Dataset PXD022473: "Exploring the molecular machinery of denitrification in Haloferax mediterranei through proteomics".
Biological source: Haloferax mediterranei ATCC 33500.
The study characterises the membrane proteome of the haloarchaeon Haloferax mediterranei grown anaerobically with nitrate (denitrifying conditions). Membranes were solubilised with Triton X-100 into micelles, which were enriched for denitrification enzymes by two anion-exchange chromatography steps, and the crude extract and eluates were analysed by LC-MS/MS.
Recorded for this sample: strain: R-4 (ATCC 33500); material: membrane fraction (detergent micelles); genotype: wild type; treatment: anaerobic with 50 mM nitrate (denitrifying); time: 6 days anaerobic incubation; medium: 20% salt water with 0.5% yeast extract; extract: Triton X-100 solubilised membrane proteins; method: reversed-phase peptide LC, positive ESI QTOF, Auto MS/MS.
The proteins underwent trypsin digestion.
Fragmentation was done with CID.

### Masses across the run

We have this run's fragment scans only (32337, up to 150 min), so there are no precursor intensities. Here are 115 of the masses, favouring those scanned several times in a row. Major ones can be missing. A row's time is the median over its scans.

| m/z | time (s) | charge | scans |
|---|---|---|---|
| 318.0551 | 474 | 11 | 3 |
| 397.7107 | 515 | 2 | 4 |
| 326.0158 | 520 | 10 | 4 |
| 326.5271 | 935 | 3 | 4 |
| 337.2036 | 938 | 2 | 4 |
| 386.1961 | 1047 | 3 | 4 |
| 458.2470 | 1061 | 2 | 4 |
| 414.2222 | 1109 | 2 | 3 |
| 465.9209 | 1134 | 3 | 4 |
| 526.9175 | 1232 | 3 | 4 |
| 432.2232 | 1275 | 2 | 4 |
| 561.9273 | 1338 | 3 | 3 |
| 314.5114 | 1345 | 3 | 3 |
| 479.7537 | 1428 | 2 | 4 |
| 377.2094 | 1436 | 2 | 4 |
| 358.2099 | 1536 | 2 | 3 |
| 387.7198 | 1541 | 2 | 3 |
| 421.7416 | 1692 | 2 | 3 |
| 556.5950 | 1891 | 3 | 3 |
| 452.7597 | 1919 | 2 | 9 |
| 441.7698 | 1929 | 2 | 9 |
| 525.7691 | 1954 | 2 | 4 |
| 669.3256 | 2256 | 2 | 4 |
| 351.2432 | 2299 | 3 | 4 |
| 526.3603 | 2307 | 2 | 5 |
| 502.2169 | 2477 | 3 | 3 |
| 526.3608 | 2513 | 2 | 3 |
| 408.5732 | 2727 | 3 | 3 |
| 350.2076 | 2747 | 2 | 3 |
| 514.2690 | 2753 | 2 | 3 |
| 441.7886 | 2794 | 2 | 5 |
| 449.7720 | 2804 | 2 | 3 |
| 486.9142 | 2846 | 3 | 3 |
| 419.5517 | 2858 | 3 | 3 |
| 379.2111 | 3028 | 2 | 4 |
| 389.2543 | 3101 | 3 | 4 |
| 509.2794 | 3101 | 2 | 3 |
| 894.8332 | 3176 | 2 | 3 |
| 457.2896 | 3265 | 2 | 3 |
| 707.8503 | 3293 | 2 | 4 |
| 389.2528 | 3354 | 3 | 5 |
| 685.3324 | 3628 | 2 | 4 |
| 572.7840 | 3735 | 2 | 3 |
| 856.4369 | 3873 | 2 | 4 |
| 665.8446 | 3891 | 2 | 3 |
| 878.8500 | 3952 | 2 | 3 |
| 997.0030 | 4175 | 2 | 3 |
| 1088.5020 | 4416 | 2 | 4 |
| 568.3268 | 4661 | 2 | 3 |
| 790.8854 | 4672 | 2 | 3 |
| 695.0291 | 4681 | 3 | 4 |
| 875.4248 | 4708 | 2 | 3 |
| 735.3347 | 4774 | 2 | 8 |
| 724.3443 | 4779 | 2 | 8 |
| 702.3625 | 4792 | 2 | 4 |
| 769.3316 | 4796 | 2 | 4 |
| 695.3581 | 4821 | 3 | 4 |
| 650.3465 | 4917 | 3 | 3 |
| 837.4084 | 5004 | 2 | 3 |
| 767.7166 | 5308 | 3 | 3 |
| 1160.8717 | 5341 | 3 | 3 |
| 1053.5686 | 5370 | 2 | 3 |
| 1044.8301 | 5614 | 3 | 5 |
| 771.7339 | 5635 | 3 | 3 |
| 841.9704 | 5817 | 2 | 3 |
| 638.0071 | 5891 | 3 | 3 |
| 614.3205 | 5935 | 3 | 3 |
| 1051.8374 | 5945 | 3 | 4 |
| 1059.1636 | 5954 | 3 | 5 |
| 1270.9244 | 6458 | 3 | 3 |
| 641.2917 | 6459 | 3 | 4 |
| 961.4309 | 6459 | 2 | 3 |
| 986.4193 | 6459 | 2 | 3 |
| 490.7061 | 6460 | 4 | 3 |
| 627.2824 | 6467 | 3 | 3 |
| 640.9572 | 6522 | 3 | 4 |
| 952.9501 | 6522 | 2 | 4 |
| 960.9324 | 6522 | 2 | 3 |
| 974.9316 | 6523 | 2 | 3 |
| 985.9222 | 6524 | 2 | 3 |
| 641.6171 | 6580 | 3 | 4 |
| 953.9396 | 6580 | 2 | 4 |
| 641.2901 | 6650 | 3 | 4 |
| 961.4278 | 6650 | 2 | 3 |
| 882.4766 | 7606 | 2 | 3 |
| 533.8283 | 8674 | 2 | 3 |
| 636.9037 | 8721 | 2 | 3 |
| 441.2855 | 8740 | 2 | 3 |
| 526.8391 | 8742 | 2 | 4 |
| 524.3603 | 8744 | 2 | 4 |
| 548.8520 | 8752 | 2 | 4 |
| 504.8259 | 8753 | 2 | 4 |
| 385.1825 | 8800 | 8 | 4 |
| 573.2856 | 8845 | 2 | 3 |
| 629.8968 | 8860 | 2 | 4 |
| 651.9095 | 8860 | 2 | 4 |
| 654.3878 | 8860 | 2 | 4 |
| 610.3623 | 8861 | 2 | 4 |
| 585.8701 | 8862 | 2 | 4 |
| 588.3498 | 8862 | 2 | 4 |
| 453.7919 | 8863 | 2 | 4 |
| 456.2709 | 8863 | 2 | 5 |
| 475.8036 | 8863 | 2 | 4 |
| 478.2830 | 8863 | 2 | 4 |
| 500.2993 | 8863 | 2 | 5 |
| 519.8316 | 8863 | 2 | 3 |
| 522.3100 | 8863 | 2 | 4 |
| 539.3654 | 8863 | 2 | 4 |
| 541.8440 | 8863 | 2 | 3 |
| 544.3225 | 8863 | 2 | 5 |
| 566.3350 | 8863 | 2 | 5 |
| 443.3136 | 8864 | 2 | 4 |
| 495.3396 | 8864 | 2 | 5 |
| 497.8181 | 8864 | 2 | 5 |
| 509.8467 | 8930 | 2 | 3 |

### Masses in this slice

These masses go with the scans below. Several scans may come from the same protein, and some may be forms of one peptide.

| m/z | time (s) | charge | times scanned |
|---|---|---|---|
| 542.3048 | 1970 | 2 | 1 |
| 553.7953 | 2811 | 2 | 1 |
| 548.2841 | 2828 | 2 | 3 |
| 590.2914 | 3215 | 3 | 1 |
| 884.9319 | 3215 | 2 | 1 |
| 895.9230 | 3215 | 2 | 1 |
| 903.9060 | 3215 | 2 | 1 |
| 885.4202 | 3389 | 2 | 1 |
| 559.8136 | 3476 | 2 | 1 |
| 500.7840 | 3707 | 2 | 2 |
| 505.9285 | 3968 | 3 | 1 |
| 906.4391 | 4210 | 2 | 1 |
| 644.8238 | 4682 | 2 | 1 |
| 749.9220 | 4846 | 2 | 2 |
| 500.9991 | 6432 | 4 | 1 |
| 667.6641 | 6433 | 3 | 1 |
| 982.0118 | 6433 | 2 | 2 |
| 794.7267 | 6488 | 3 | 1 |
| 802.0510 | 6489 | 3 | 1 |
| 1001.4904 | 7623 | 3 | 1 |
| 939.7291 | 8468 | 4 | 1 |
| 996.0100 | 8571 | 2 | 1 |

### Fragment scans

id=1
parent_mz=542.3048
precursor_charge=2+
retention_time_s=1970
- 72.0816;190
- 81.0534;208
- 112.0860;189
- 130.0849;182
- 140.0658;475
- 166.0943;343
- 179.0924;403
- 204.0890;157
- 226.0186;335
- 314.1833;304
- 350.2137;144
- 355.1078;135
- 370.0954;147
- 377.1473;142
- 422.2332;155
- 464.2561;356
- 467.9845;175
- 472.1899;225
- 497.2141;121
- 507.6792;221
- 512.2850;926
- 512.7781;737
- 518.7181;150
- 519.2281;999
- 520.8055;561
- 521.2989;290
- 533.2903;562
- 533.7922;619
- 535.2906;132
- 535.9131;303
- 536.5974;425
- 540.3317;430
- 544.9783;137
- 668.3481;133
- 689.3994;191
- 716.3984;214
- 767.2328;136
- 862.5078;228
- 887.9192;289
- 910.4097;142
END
Best match: not identified

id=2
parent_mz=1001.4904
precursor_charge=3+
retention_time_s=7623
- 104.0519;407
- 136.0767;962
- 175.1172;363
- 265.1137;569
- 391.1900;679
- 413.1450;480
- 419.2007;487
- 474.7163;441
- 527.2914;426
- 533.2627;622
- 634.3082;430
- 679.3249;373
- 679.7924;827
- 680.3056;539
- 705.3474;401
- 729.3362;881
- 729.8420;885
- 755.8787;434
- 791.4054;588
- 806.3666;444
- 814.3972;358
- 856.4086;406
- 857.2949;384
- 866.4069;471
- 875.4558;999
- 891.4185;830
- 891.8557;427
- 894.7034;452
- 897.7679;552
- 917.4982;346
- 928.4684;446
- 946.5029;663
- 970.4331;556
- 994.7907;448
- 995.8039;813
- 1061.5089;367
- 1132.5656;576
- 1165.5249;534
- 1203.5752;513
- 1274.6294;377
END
Best match: TYGQK(+43.01)AVDSMYAVVATAAADAGLATAASER (0.75); else (+43.01)-TYGQKAVDSMYAVVATAAADAGLATAASER (0.05); else anything else (0.20)
Too few site-determining ions to place the modification firmly.
Protein: Cytochrome Fbr (hcpG, I3R3Y9)
What each peak is (first sequence): 104.0519 (imm. M), 136.0767 (imm. Y), 175.1172 (y1+), 265.1137 (b2+), 391.1900 (y3+), 533.2627 (y5+), 634.3082 (y6+), 679.3249 (y15-H2O++), 679.7924 (b12++), 705.3474 (y7+), 729.3362 (b13++), 729.8420 (b13++ iso1), 791.4054 (b7+), 814.3972 (b15++), 856.4086 (b16-NH3++), 875.4558 (y9+), 891.4185 (b17-H2O++), 928.4684 (y10-H2O+), 946.5029 (y10+), 995.8039 (p-NH3+++), 1061.5089 (y11+), 1132.5656 (y12+), 1203.5752 (y13+), 1274.6294 (y14+)

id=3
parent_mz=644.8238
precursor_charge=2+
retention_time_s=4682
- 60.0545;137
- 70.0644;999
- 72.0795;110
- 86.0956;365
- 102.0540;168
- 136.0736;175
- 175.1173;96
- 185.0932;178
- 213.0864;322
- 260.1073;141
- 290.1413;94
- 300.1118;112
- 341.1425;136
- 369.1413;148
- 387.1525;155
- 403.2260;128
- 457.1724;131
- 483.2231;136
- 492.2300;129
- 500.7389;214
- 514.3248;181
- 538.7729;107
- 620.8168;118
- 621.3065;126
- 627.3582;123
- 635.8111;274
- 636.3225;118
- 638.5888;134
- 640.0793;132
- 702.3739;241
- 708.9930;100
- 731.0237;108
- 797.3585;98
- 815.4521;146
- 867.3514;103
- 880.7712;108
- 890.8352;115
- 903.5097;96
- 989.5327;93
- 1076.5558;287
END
Best match: PDSSSLAEVLDR (0.99)
Protein: Gas vesicle protein A (gvpA, P23761)
What each peak is: 70.0644 (imm. P), 72.0795 (imm. V), 86.0956 (imm. L/I), 102.0540 (imm. E), 175.1173 (y1+), 185.0932 (a2+), 213.0864 (b2+), 290.1413 (y2+), 300.1118 (b3+), 369.1413 (b4-H2O+), 387.1525 (b4+), 403.2260 (y3+), 538.7729 (y10++), 635.8111 (p-H2O++), 702.3739 (y6+), 815.4521 (y7+), 989.5327 (y9+), 1076.5558 (y10+)

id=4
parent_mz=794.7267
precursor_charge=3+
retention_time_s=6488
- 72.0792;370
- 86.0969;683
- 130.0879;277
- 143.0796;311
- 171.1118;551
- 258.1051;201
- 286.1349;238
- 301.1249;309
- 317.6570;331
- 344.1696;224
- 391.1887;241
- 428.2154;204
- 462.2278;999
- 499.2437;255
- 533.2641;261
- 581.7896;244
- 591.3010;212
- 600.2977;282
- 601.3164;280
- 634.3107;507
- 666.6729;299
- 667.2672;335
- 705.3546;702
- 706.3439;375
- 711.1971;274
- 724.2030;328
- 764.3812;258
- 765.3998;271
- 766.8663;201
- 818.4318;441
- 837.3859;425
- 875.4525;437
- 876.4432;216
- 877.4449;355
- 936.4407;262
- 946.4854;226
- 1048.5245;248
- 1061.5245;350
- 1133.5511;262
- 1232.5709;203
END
Best match: AVDSMYAVVATAAADAGLATAASER (0.99)
Protein: Cytochrome Fbr (hcpG, I3R3Y9)
What each peak is: 72.0792 (imm. V), 86.0969 (imm. L/I), 143.0796 (int(AA)), 171.1118 (b2+), 258.1051 (int(AAD)), 286.1349 (b3+), 317.6570 (y6++), 344.1696 (y7-H2O++), 391.1887 (y3+), 462.2278 (y4+), 533.2641 (y5+), 634.3107 (y6+), 667.2672 (b6+), 705.3546 (y7+), 764.3812 (y17-H2O++), 818.4318 (y8+), 837.3859 (b8+), 875.4525 (y9+), 936.4407 (b9+), 946.4854 (y10+), 1061.5245 (y11+), 1232.5709 (b13-H2O+)

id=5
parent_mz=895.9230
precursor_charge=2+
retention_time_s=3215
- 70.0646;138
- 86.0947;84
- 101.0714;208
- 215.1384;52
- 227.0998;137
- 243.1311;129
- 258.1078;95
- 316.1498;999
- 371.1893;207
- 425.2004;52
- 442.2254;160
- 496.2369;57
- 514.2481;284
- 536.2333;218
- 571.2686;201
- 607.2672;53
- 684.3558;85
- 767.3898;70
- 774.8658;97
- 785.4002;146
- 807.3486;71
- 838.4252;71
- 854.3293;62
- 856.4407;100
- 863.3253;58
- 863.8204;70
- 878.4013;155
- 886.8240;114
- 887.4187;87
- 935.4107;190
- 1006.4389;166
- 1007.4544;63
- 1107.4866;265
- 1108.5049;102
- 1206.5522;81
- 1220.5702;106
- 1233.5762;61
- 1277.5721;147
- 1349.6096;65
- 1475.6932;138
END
Best match: IEQAELTAGAEAAPTPEA with a sodium ion in place of a proton (+21.982 Da); the site is not settled (0.90)
Protein: Gas vesicle protein A (gvpA, P23761)
What each peak is: 70.0646 (imm. P), 86.0947 (imm. L/I), 101.0714 (imm. Q), 215.1384 (a2+), 227.0998 (int(PE)), 243.1311 (b2+), 258.1078 (int(EQ)), 316.1498 (y3+), 371.1893 (b3+), 425.2004 (b4-NH3+), 442.2254 (b4+), 496.2369 (y5-H2O+), 514.2481 (y5+), 571.2686 (b5+), 684.3558 (b6+), 767.3898 (b7-H2O+), 785.4002 (b7+), 807.3486 (y8+), 838.4252 (b8-H2O+), 856.4407 (b8+), 887.4187 (p-NH3++), 935.4107 (y10+), 1006.4389 (y11+), 1107.4866 (y12+), 1206.5522 (b12+), 1220.5702 (y13+), 1277.5721 (b13+), 1349.6096 (y14+), 1475.6932 (b15+)

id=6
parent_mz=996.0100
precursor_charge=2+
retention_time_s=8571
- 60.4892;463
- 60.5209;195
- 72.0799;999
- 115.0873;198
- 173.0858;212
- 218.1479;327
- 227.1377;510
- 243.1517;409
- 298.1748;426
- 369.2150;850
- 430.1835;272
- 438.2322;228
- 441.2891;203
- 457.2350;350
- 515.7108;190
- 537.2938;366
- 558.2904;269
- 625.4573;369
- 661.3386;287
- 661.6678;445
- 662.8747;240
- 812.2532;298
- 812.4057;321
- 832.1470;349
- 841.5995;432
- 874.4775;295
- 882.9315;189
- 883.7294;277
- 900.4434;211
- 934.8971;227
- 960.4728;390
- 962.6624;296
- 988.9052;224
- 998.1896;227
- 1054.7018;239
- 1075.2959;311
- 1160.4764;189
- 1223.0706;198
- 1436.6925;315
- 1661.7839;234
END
Best match: (+27.99)-VVAASVDTFLHYAEEIAK (0.40); else anything else (0.60)
Protein: Gas vesicle protein A (gvpA, P23761), if the peptide is right
What each peak is: 72.0799 (imm. V), 218.1479 (y2+), 227.1377 (b2+), 298.1748 (b3+), 369.2150 (b4+), 438.2322 (b5-H2O+), 537.2938 (b6-H2O+), 661.3386 (y11++), 882.9315 (y16++), 900.4434 (b9-H2O+), 960.4728 (y8+), 1436.6925 (y12+)

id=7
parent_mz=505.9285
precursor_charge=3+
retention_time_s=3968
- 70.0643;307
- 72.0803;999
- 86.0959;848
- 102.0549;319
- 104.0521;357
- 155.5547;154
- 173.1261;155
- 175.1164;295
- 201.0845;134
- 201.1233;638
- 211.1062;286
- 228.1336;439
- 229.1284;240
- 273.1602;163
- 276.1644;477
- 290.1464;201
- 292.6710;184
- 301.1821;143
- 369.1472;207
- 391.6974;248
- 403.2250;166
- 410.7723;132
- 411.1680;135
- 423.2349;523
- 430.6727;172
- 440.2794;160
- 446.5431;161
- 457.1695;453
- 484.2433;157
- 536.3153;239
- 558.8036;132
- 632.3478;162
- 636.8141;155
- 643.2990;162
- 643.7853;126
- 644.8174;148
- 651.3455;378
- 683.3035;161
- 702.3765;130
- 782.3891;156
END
Against scan 3, the neutral mass is about 227.13 Da heavier. The peaks in common include that scan's y1+, y2+, y3+ and y6+.
Best match: VQPDSSSLAEVLDR (0.90)
Protein: Gas vesicle protein A (gvpA, P23761)
What each peak is: 70.0643 (imm. P), 72.0803 (imm. V), 86.0959 (imm. L/I), 102.0549 (imm. E), 175.1164 (y1+), 211.1062 (b2-NH3+), 228.1336 (b2+), 290.1464 (y2+), 403.2250 (y3+), 644.8174 (y12++), 683.3035 (b7-H2O+), 702.3765 (y6+)

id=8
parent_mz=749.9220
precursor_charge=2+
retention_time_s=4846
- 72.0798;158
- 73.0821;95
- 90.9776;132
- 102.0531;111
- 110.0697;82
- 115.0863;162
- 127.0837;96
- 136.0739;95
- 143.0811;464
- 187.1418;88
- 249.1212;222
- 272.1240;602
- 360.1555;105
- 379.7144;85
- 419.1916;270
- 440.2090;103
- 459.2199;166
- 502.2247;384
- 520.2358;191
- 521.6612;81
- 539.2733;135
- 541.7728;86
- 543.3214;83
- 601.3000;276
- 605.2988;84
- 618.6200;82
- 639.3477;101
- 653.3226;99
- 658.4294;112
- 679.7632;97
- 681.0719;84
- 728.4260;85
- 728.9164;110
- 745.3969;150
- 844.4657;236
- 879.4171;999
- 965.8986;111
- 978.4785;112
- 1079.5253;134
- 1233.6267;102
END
Best match: VLDK(+43.01)GVVVDVWAR (0.25); else (+43.01)-VLDKGVVVDVWAR (0.15); else anything else (0.60)
Too few site-determining ions to place the modification firmly.
Protein: Gas vesicle protein A (gvpA, P23761), if the peptide is right
What each peak is (first sequence): 72.0798 (imm. V), 539.2733 (b5-NH3+), 745.3969 (y6+), 844.4657 (y7+)

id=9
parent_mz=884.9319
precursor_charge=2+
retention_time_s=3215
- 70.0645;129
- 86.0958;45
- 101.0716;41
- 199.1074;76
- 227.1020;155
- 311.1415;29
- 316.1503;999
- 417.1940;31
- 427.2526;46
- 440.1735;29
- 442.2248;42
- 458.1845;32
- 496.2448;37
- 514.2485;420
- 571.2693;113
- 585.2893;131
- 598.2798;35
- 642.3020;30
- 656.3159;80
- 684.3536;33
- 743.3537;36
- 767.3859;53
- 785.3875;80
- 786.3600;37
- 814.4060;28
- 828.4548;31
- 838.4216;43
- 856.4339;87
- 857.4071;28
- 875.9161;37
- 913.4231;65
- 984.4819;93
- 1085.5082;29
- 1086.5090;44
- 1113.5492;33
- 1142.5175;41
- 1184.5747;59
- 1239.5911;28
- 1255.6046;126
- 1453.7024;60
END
Relative to scan 5, the neutral mass is about 21.98 Da lighter. The peaks in common include scan 5's b4+, b5+, b6+, b8+, y3+ and y5+. Moved by the same mass: scan 5's b12+ to 1184.5747, b13+ to 1255.6046, b15+ to 1453.7024, y10+ to 913.4231, y12+ to 1085.5082.
Best match: IEQAELTAGAEAAPTPEA (0.99)
Protein: Gas vesicle protein A (gvpA, P23761)
What each peak is: 70.0645 (imm. P), 86.0958 (imm. L/I), 101.0716 (imm. Q), 199.1074 (int(PT)), 227.1020 (int(PE)), 316.1503 (y3+), 417.1940 (y4+), 442.2248 (b4+), 458.1845 (int(EQAE)), 496.2448 (y5-H2O+), 514.2485 (y5+), 571.2693 (b5+), 585.2893 (y6+), 656.3159 (y7+), 684.3536 (b6+), 767.3859 (b7-H2O+), 838.4216 (b8-H2O+), 856.4339 (b8+), 875.9161 (p-H2O++), 913.4231 (y10+), 984.4819 (b10+), 1085.5082 (y12+), 1113.5492 (b11+), 1184.5747 (b12+), 1255.6046 (b13+), 1453.7024 (b15+)

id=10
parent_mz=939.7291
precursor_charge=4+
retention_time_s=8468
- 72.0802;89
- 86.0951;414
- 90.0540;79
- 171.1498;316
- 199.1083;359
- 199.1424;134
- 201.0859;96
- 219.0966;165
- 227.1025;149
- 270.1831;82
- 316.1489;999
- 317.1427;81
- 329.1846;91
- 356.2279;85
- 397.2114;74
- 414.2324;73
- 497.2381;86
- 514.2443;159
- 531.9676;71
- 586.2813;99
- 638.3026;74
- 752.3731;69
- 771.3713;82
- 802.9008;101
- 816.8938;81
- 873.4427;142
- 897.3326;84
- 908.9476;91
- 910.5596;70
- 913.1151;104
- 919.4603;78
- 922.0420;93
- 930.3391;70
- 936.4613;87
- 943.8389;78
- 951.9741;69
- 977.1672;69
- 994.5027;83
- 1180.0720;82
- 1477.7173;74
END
Best match: VVAASVDTFLHYAEEIAK(+43.01)IEQAELTAGAEAAPTPEA (0.35); else anything else (0.65)
Protein: Gas vesicle protein A (gvpA, P23761), if the peptide is right
What each peak is: 72.0802 (imm. V), 86.0951 (imm. L/I), 90.0540 (y1+), 171.1498 (a2+), 199.1083 (int(PT)), 199.1424 (b2+), 201.0859 (y2-H2O+), 219.0966 (y2+), 227.1025 (int(PE)), 270.1831 (b3+), 316.1489 (y3+), 356.2279 (int(IAK(+43.01))), 414.2324 (int(K(+43.01)IE)), 514.2443 (y5+), 638.3026 (y7-H2O+), 752.3731 (b14++), 816.8938 (b15++), 873.4427 (b16++), 908.9476 (b17++), 994.5027 (b18++), 1477.7173 (b28-NH3++)

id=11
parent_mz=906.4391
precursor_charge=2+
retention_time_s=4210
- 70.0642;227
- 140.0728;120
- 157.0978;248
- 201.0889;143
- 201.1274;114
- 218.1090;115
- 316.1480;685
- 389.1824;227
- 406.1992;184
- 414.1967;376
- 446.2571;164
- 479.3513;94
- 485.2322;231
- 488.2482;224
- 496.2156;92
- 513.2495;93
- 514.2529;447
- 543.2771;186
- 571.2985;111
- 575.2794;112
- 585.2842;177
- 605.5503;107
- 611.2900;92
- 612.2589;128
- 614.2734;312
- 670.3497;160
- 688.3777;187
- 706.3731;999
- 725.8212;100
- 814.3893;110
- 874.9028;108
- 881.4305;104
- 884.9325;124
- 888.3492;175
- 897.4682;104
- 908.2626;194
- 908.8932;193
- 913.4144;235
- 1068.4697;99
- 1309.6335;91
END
Best match: (+43.01)-IEQAELTAGAEAAPTPEA (0.40); else anything else (0.60)
Protein: Gas vesicle protein A (gvpA, P23761), if the peptide is right
What each peak is: 70.0642 (imm. P), 157.0978 (b1+), 201.0889 (y2-H2O+), 316.1480 (y3+), 414.1967 (b3+), 485.2322 (b4+), 514.2529 (y5+), 585.2842 (y6+), 614.2734 (b5+), 881.4305 (b8-H2O+), 913.4144 (y10+), 1309.6335 (y14-H2O+)

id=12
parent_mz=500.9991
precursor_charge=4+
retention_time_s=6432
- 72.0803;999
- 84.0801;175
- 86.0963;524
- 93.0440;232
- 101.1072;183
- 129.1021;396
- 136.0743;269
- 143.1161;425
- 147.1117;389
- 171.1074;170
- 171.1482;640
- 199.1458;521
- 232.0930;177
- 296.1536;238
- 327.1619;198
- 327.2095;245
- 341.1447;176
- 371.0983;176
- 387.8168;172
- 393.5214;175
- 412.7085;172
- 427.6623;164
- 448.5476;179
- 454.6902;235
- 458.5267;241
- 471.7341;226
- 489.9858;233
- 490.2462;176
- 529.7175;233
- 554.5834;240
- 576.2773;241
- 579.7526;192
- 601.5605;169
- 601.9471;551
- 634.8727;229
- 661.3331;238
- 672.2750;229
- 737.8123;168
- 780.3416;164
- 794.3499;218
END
Best match: unidentified

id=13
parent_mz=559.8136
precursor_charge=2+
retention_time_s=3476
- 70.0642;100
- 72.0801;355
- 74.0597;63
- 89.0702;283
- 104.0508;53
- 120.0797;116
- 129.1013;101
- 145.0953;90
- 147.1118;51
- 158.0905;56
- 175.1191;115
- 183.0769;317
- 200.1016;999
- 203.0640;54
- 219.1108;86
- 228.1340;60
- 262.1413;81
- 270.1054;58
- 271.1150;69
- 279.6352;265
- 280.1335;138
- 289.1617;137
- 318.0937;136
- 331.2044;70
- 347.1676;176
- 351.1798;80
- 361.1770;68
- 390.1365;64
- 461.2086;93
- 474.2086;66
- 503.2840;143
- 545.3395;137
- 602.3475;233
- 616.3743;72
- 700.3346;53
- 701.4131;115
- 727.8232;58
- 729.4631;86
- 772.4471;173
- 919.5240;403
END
Best match: AQFAVVGAIDK (0.99)
Protein: Cytochrome Fbr (hcpG, I3R3Y9)
What each peak is: 72.0801 (imm. V), 120.0797 (imm. F), 129.1013 (y1-H2O+), 147.1118 (y1+), 183.0769 (b2-NH3+), 200.1016 (b2+), 219.1108 (int(FA)), 228.1340 (int(VGA)), 262.1413 (y2+), 347.1676 (b3+), 503.2840 (y5+), 602.3475 (y6+), 701.4131 (y7+), 772.4471 (y8+), 919.5240 (y9+)

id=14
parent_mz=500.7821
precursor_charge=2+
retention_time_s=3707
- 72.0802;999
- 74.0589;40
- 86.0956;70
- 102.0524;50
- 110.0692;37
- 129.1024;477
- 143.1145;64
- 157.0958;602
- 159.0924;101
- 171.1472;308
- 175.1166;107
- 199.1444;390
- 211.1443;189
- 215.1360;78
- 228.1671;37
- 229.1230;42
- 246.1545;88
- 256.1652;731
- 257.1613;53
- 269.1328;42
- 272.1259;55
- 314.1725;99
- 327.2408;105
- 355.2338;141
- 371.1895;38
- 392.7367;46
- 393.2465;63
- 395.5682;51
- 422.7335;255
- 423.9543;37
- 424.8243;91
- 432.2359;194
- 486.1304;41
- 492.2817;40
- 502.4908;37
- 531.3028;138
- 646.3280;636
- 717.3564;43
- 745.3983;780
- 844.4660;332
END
Best match: GVVVDVWAR (0.99)
Protein: Gas vesicle protein A (gvpA, P23761)
What each peak is: 72.0802 (imm. V), 129.1024 (a2+), 157.0958 (b2+), 159.0924 (imm. W), 171.1472 (int(VV-CO)), 175.1166 (y1+), 199.1444 (int(VV)), 228.1671 (a3+), 246.1545 (y2+), 256.1652 (b3+), 314.1725 (int(VVD)), 327.2408 (a4+), 355.2338 (b4+), 422.7335 (y7++), 432.2359 (y3+), 531.3028 (y4+), 646.3280 (y5+), 745.3983 (y6+), 844.4660 (y7+)

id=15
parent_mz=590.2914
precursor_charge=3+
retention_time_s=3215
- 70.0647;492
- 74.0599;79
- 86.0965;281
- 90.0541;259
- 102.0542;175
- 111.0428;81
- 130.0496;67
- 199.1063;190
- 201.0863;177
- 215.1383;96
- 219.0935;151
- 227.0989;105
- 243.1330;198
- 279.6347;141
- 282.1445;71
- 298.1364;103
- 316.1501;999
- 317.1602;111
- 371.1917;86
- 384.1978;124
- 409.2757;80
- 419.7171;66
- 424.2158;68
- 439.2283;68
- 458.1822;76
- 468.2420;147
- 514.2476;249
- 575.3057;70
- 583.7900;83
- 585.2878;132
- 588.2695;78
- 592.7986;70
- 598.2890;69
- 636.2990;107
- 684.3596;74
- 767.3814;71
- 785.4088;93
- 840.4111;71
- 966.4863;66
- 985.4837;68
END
Same neutral mass as scan 9, in a different charge state and at about the same time. Recurring here: scan 9's b6+, y3+, y5+ and y6+.
Best match: IEQAELTAGAEAAPTPEA (0.99)
Protein: Gas vesicle protein A (gvpA, P23761)
What each peak is: 70.0647 (imm. P), 74.0599 (imm. T), 86.0965 (imm. L/I), 90.0541 (y1+), 102.0542 (imm. E), 199.1063 (int(PT)), 201.0863 (y2-H2O+), 215.1383 (a2+), 219.0935 (y2+), 243.1330 (b2+), 298.1364 (y3-H2O+), 316.1501 (y3+), 371.1917 (b3+), 424.2158 (b4-H2O+), 514.2476 (y5+), 585.2878 (y6+), 684.3596 (b6+), 767.3814 (b7-H2O+), 785.4088 (b7+), 966.4863 (b10-H2O+)

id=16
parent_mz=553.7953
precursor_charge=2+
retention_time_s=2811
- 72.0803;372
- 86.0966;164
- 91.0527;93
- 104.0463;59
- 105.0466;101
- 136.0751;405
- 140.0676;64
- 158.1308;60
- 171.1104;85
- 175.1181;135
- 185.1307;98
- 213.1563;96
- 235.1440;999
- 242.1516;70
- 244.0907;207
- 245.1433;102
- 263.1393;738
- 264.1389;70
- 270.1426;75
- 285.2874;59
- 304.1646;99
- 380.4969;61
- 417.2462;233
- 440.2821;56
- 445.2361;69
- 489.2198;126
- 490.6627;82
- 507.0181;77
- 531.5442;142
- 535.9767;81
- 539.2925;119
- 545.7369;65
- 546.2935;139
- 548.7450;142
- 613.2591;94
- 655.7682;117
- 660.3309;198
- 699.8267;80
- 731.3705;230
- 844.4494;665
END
Best match: YVLANEIER (0.99)
Protein: Replication factor A (rpaA, I3R1A8)
What each peak is: 72.0803 (imm. V), 86.0966 (imm. L/I), 136.0751 (imm. Y), 175.1181 (y1+), 185.1307 (int(LA)), 235.1440 (a2+), 244.0907 (int(NE)), 263.1393 (b2+), 304.1646 (y2+), 417.2462 (y3+), 546.2935 (y4+), 660.3309 (y5+), 731.3705 (y6+), 844.4494 (y7+)

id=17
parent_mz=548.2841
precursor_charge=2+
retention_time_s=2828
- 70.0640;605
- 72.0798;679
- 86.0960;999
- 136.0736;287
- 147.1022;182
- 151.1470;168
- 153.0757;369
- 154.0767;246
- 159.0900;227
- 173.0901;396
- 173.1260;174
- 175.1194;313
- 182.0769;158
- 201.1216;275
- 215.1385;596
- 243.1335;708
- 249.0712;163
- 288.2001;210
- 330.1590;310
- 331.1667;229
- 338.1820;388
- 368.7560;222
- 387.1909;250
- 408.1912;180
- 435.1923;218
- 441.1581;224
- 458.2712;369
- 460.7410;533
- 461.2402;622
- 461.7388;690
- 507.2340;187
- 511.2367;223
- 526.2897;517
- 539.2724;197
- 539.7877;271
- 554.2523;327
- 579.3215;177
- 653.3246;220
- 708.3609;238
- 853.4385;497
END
Best match: LESLVSEYR (0.90)
Protein: Replication factor A (rpaA, I3R1A8)
What each peak is: 72.0798 (imm. V), 86.0960 (imm. L/I), 136.0736 (imm. Y), 175.1194 (y1+), 215.1385 (a2+), 243.1335 (b2+), 338.1820 (y2+), 554.2523 (y4+), 653.3246 (y5+), 853.4385 (y7+)

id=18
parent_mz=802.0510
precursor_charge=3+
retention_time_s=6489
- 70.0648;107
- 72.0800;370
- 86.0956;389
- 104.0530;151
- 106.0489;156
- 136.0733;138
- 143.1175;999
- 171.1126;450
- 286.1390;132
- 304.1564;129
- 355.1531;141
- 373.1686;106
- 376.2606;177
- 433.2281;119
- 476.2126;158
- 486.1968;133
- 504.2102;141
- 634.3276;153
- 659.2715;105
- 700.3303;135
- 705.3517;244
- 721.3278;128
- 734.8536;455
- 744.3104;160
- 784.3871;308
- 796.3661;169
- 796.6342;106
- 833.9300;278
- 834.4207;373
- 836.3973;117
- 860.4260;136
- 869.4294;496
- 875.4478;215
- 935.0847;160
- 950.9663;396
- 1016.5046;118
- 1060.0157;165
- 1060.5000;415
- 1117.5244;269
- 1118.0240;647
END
Relative to scan 4, this peptide measures about 21.97 Da heavier. Recurring here: scan 4's b2+, b3+, y7+ and y9+.
Best match: AVDSMYAVVATAAADAGLATAASER and a sodium ion in place of a proton (+21.982 Da), position not fixed by the fragments (0.90)
Protein: Cytochrome Fbr (hcpG, I3R3Y9)
What each peak is: 72.0800 (imm. V), 86.0956 (imm. L/I), 104.0530 (imm. M), 136.0733 (imm. Y), 143.1175 (a2+), 171.1126 (b2+), 286.1390 (b3+), 304.1564 (y2+), 373.1686 (b4+), 486.1968 (b5-H2O+), 504.2102 (b5+), 634.3276 (y6+), 705.3517 (y7+), 734.8536 (y16++), 784.3871 (y17++), 796.3661 (p-NH3+++), 833.9300 (y18++), 860.4260 (y19-H2O++), 869.4294 (y19++), 875.4478 (y9+), 950.9663 (y20++), 1016.5046 (y21++), 1060.0157 (y22++), 1117.5244 (y23++), 1118.0240 (y23++ iso1)

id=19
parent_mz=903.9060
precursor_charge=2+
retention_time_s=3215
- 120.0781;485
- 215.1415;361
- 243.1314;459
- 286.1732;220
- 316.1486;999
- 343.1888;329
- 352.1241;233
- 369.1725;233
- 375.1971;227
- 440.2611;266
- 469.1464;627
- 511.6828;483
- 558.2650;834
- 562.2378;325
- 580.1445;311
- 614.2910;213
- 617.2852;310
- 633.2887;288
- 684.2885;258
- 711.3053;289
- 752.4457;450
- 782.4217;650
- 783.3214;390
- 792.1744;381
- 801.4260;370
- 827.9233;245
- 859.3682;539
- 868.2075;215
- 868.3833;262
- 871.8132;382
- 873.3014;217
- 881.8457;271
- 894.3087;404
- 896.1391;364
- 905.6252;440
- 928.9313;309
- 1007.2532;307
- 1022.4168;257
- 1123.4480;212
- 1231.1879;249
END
Best match: IEQAELTAGAEAAPTPEA, carrying a calcium ion in place of two protons (+37.947 Da) at an undetermined site (0.35); else anything else (0.65)
Protein: Gas vesicle protein A (gvpA, P23761), if the peptide is right
What each peak is: 215.1415 (a2+), 243.1314 (b2+), 316.1486 (y3+), 1022.4168 (y11+), 1123.4480 (y12+)

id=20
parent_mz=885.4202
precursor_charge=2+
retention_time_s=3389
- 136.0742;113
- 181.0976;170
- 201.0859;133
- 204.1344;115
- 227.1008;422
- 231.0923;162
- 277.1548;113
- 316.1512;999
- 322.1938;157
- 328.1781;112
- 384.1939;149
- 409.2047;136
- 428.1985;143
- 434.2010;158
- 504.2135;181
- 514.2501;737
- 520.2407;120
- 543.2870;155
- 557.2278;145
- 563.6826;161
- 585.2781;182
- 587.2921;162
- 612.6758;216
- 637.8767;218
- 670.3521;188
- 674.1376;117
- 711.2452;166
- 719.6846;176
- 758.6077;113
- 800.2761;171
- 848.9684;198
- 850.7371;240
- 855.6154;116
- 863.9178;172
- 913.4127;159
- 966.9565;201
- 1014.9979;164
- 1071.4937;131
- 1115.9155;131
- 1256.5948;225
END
Best match: IEQ(+0.98)AELTAGAEAAPTPEA (0.45); else anything else (0.55)
Protein: Gas vesicle protein A (gvpA, P23761), if the peptide is right
What each peak is: 201.0859 (y2-H2O+), 316.1512 (y3+), 514.2501 (y5+), 585.2781 (y6+), 913.4127 (y10+), 1256.5948 (b13+)

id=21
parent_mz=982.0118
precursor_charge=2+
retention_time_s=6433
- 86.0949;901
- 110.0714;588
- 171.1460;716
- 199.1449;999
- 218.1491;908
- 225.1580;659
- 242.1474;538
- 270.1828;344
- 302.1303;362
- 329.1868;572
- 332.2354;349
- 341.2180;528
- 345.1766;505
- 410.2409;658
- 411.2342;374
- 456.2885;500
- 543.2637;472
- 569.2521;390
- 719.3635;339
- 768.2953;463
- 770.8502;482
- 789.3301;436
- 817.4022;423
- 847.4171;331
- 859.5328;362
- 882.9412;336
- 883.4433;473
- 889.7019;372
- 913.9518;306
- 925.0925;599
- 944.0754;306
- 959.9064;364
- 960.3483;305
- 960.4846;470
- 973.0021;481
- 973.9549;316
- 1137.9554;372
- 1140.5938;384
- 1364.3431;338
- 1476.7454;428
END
Best match: VVAASVDTFLHYAEEIAK (0.90)
Protein: Gas vesicle protein A (gvpA, P23761)
What each peak is: 86.0949 (imm. L/I), 110.0714 (imm. H), 171.1460 (a2+), 199.1449 (b2+), 218.1491 (y2+), 242.1474 (int(VAA)), 270.1828 (b3+), 341.2180 (b4+), 410.2409 (b5-H2O+), 847.4171 (y15++), 882.9412 (y16++), 883.4433 (y16++ iso1), 960.4846 (y8+), 973.0021 (p-H2O++), 1140.5938 (b11+)

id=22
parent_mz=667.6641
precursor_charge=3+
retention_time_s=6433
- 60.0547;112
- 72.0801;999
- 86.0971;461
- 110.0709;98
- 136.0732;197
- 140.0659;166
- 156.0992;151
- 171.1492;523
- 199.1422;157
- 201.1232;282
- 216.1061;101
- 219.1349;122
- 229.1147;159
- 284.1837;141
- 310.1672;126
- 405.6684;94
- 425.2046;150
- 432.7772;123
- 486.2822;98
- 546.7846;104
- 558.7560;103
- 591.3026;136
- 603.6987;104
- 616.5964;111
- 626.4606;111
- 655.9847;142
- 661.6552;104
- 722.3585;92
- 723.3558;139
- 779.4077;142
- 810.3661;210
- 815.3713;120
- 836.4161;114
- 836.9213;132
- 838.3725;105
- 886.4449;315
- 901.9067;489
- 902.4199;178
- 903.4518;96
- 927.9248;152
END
Best match: none found

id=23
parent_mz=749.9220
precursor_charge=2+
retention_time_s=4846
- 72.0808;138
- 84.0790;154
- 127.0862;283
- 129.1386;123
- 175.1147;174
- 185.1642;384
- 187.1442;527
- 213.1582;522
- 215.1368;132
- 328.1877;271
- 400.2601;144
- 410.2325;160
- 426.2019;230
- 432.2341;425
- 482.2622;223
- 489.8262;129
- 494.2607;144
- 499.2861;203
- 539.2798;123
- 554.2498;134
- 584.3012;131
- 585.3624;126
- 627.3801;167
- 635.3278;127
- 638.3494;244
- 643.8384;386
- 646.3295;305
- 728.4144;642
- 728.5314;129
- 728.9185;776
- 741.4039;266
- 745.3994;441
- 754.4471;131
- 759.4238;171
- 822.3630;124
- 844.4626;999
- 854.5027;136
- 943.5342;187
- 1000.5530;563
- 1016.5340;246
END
Relative to scan 14, the neutral mass is about 498.28 Da heavier. Recurring here: scan 14's y3+, y5+, y6+ and y7+. Shifted by that mass: that scan's b3+ to 754.4471 (b7+ here).
Best match: VLDK(+43.01)GVVVDVWAR (0.90)
Protein: Gas vesicle protein A (gvpA, P23761)
What each peak is: 72.0808 (imm. V), 185.1642 (a2+), 213.1582 (b2+), 328.1877 (b3+), 432.2341 (y3+), 482.2622 (b4-NH3+), 499.2861 (b4+), 539.2798 (b5-NH3+), 635.3278 (y11-NH3++), 638.3494 (b6-NH3+), 643.8384 (y11++), 646.3295 (y5+), 741.4039 (p-NH3++), 745.3994 (y6+), 754.4471 (b7+), 844.4626 (y7+), 943.5342 (y8+), 1000.5530 (y9+)

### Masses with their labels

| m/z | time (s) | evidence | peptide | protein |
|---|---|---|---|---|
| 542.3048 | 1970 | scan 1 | unknown | - |
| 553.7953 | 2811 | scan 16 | YVLANEIER | rpaA |
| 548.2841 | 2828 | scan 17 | LESLVSEYR | rpaA |
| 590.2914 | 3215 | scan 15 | IEQAELTAGAEAAPTPEA | gvpA |
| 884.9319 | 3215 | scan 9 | IEQAELTAGAEAAPTPEA | gvpA |
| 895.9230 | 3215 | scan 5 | IEQAELTAGAEAAPTPEA with a sodium ion in place of a proton (+21.982 Da); the site is not settled | gvpA |
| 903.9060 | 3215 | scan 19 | IEQAELTAGAEAAPTPEA, carrying a calcium ion in place of two protons (+37.947 Da) at an undetermined site (only a guess) | gvpA, if the peptide is right |
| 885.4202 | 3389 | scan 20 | IEQ(+0.98)AELTAGAEAAPTPEA (only a guess) | gvpA, if the peptide is right |
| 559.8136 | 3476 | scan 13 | AQFAVVGAIDK | hcpG |
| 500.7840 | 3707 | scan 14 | GVVVDVWAR | gvpA |
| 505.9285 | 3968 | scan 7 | VQPDSSSLAEVLDR | gvpA |
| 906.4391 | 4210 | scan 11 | (+43.01)-IEQAELTAGAEAAPTPEA (only a guess) | gvpA, if the peptide is right |
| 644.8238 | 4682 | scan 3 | PDSSSLAEVLDR | gvpA |
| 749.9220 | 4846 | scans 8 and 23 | VLDK(+43.01)GVVVDVWAR | gvpA |
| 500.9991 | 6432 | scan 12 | unknown | - |
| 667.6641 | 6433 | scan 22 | unknown | - |
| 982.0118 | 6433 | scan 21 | VVAASVDTFLHYAEEIAK | gvpA |
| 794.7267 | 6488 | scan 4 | AVDSMYAVVATAAADAGLATAASER | hcpG |
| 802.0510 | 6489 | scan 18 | AVDSMYAVVATAAADAGLATAASER with a sodium ion in place of a proton (+21.982 Da); the site is not settled | hcpG |
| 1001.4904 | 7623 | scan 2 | TYGQK(+43.01)AVDSMYAVVATAAADAGLATAASER (site uncertain) | hcpG |
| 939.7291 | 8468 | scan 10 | VVAASVDTFLHYAEEIAK(+43.01)IEQAELTAGAEAAPTPEA (only a guess) | gvpA, if the peptide is right |
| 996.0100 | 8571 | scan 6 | (+27.99)-VVAASVDTFLHYAEEIAK (only a guess) | gvpA, if the peptide is right |

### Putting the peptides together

- Scans 2, 4, 13 and 18: 3 peptides of Cytochrome Fbr (hcpG, I3R3Y9). These scans cover residues 579-608 and 667-677 of its 818 residues.
- Scans 3, 5, 7, 9, 14, 15, 21 and 23: 6 peptides of Gas vesicle protein A (gvpA, P23761). These scans cover residues 2-28 and 43-78 of its 78 residues. Scans 6, 8, 10, 11, 19 and 20 may belong here too.
- Scans 16 and 17: 2 peptides of Replication factor A (rpaA, I3R1A8). These scans cover residues 30-38 and 286-294 of its 311 residues.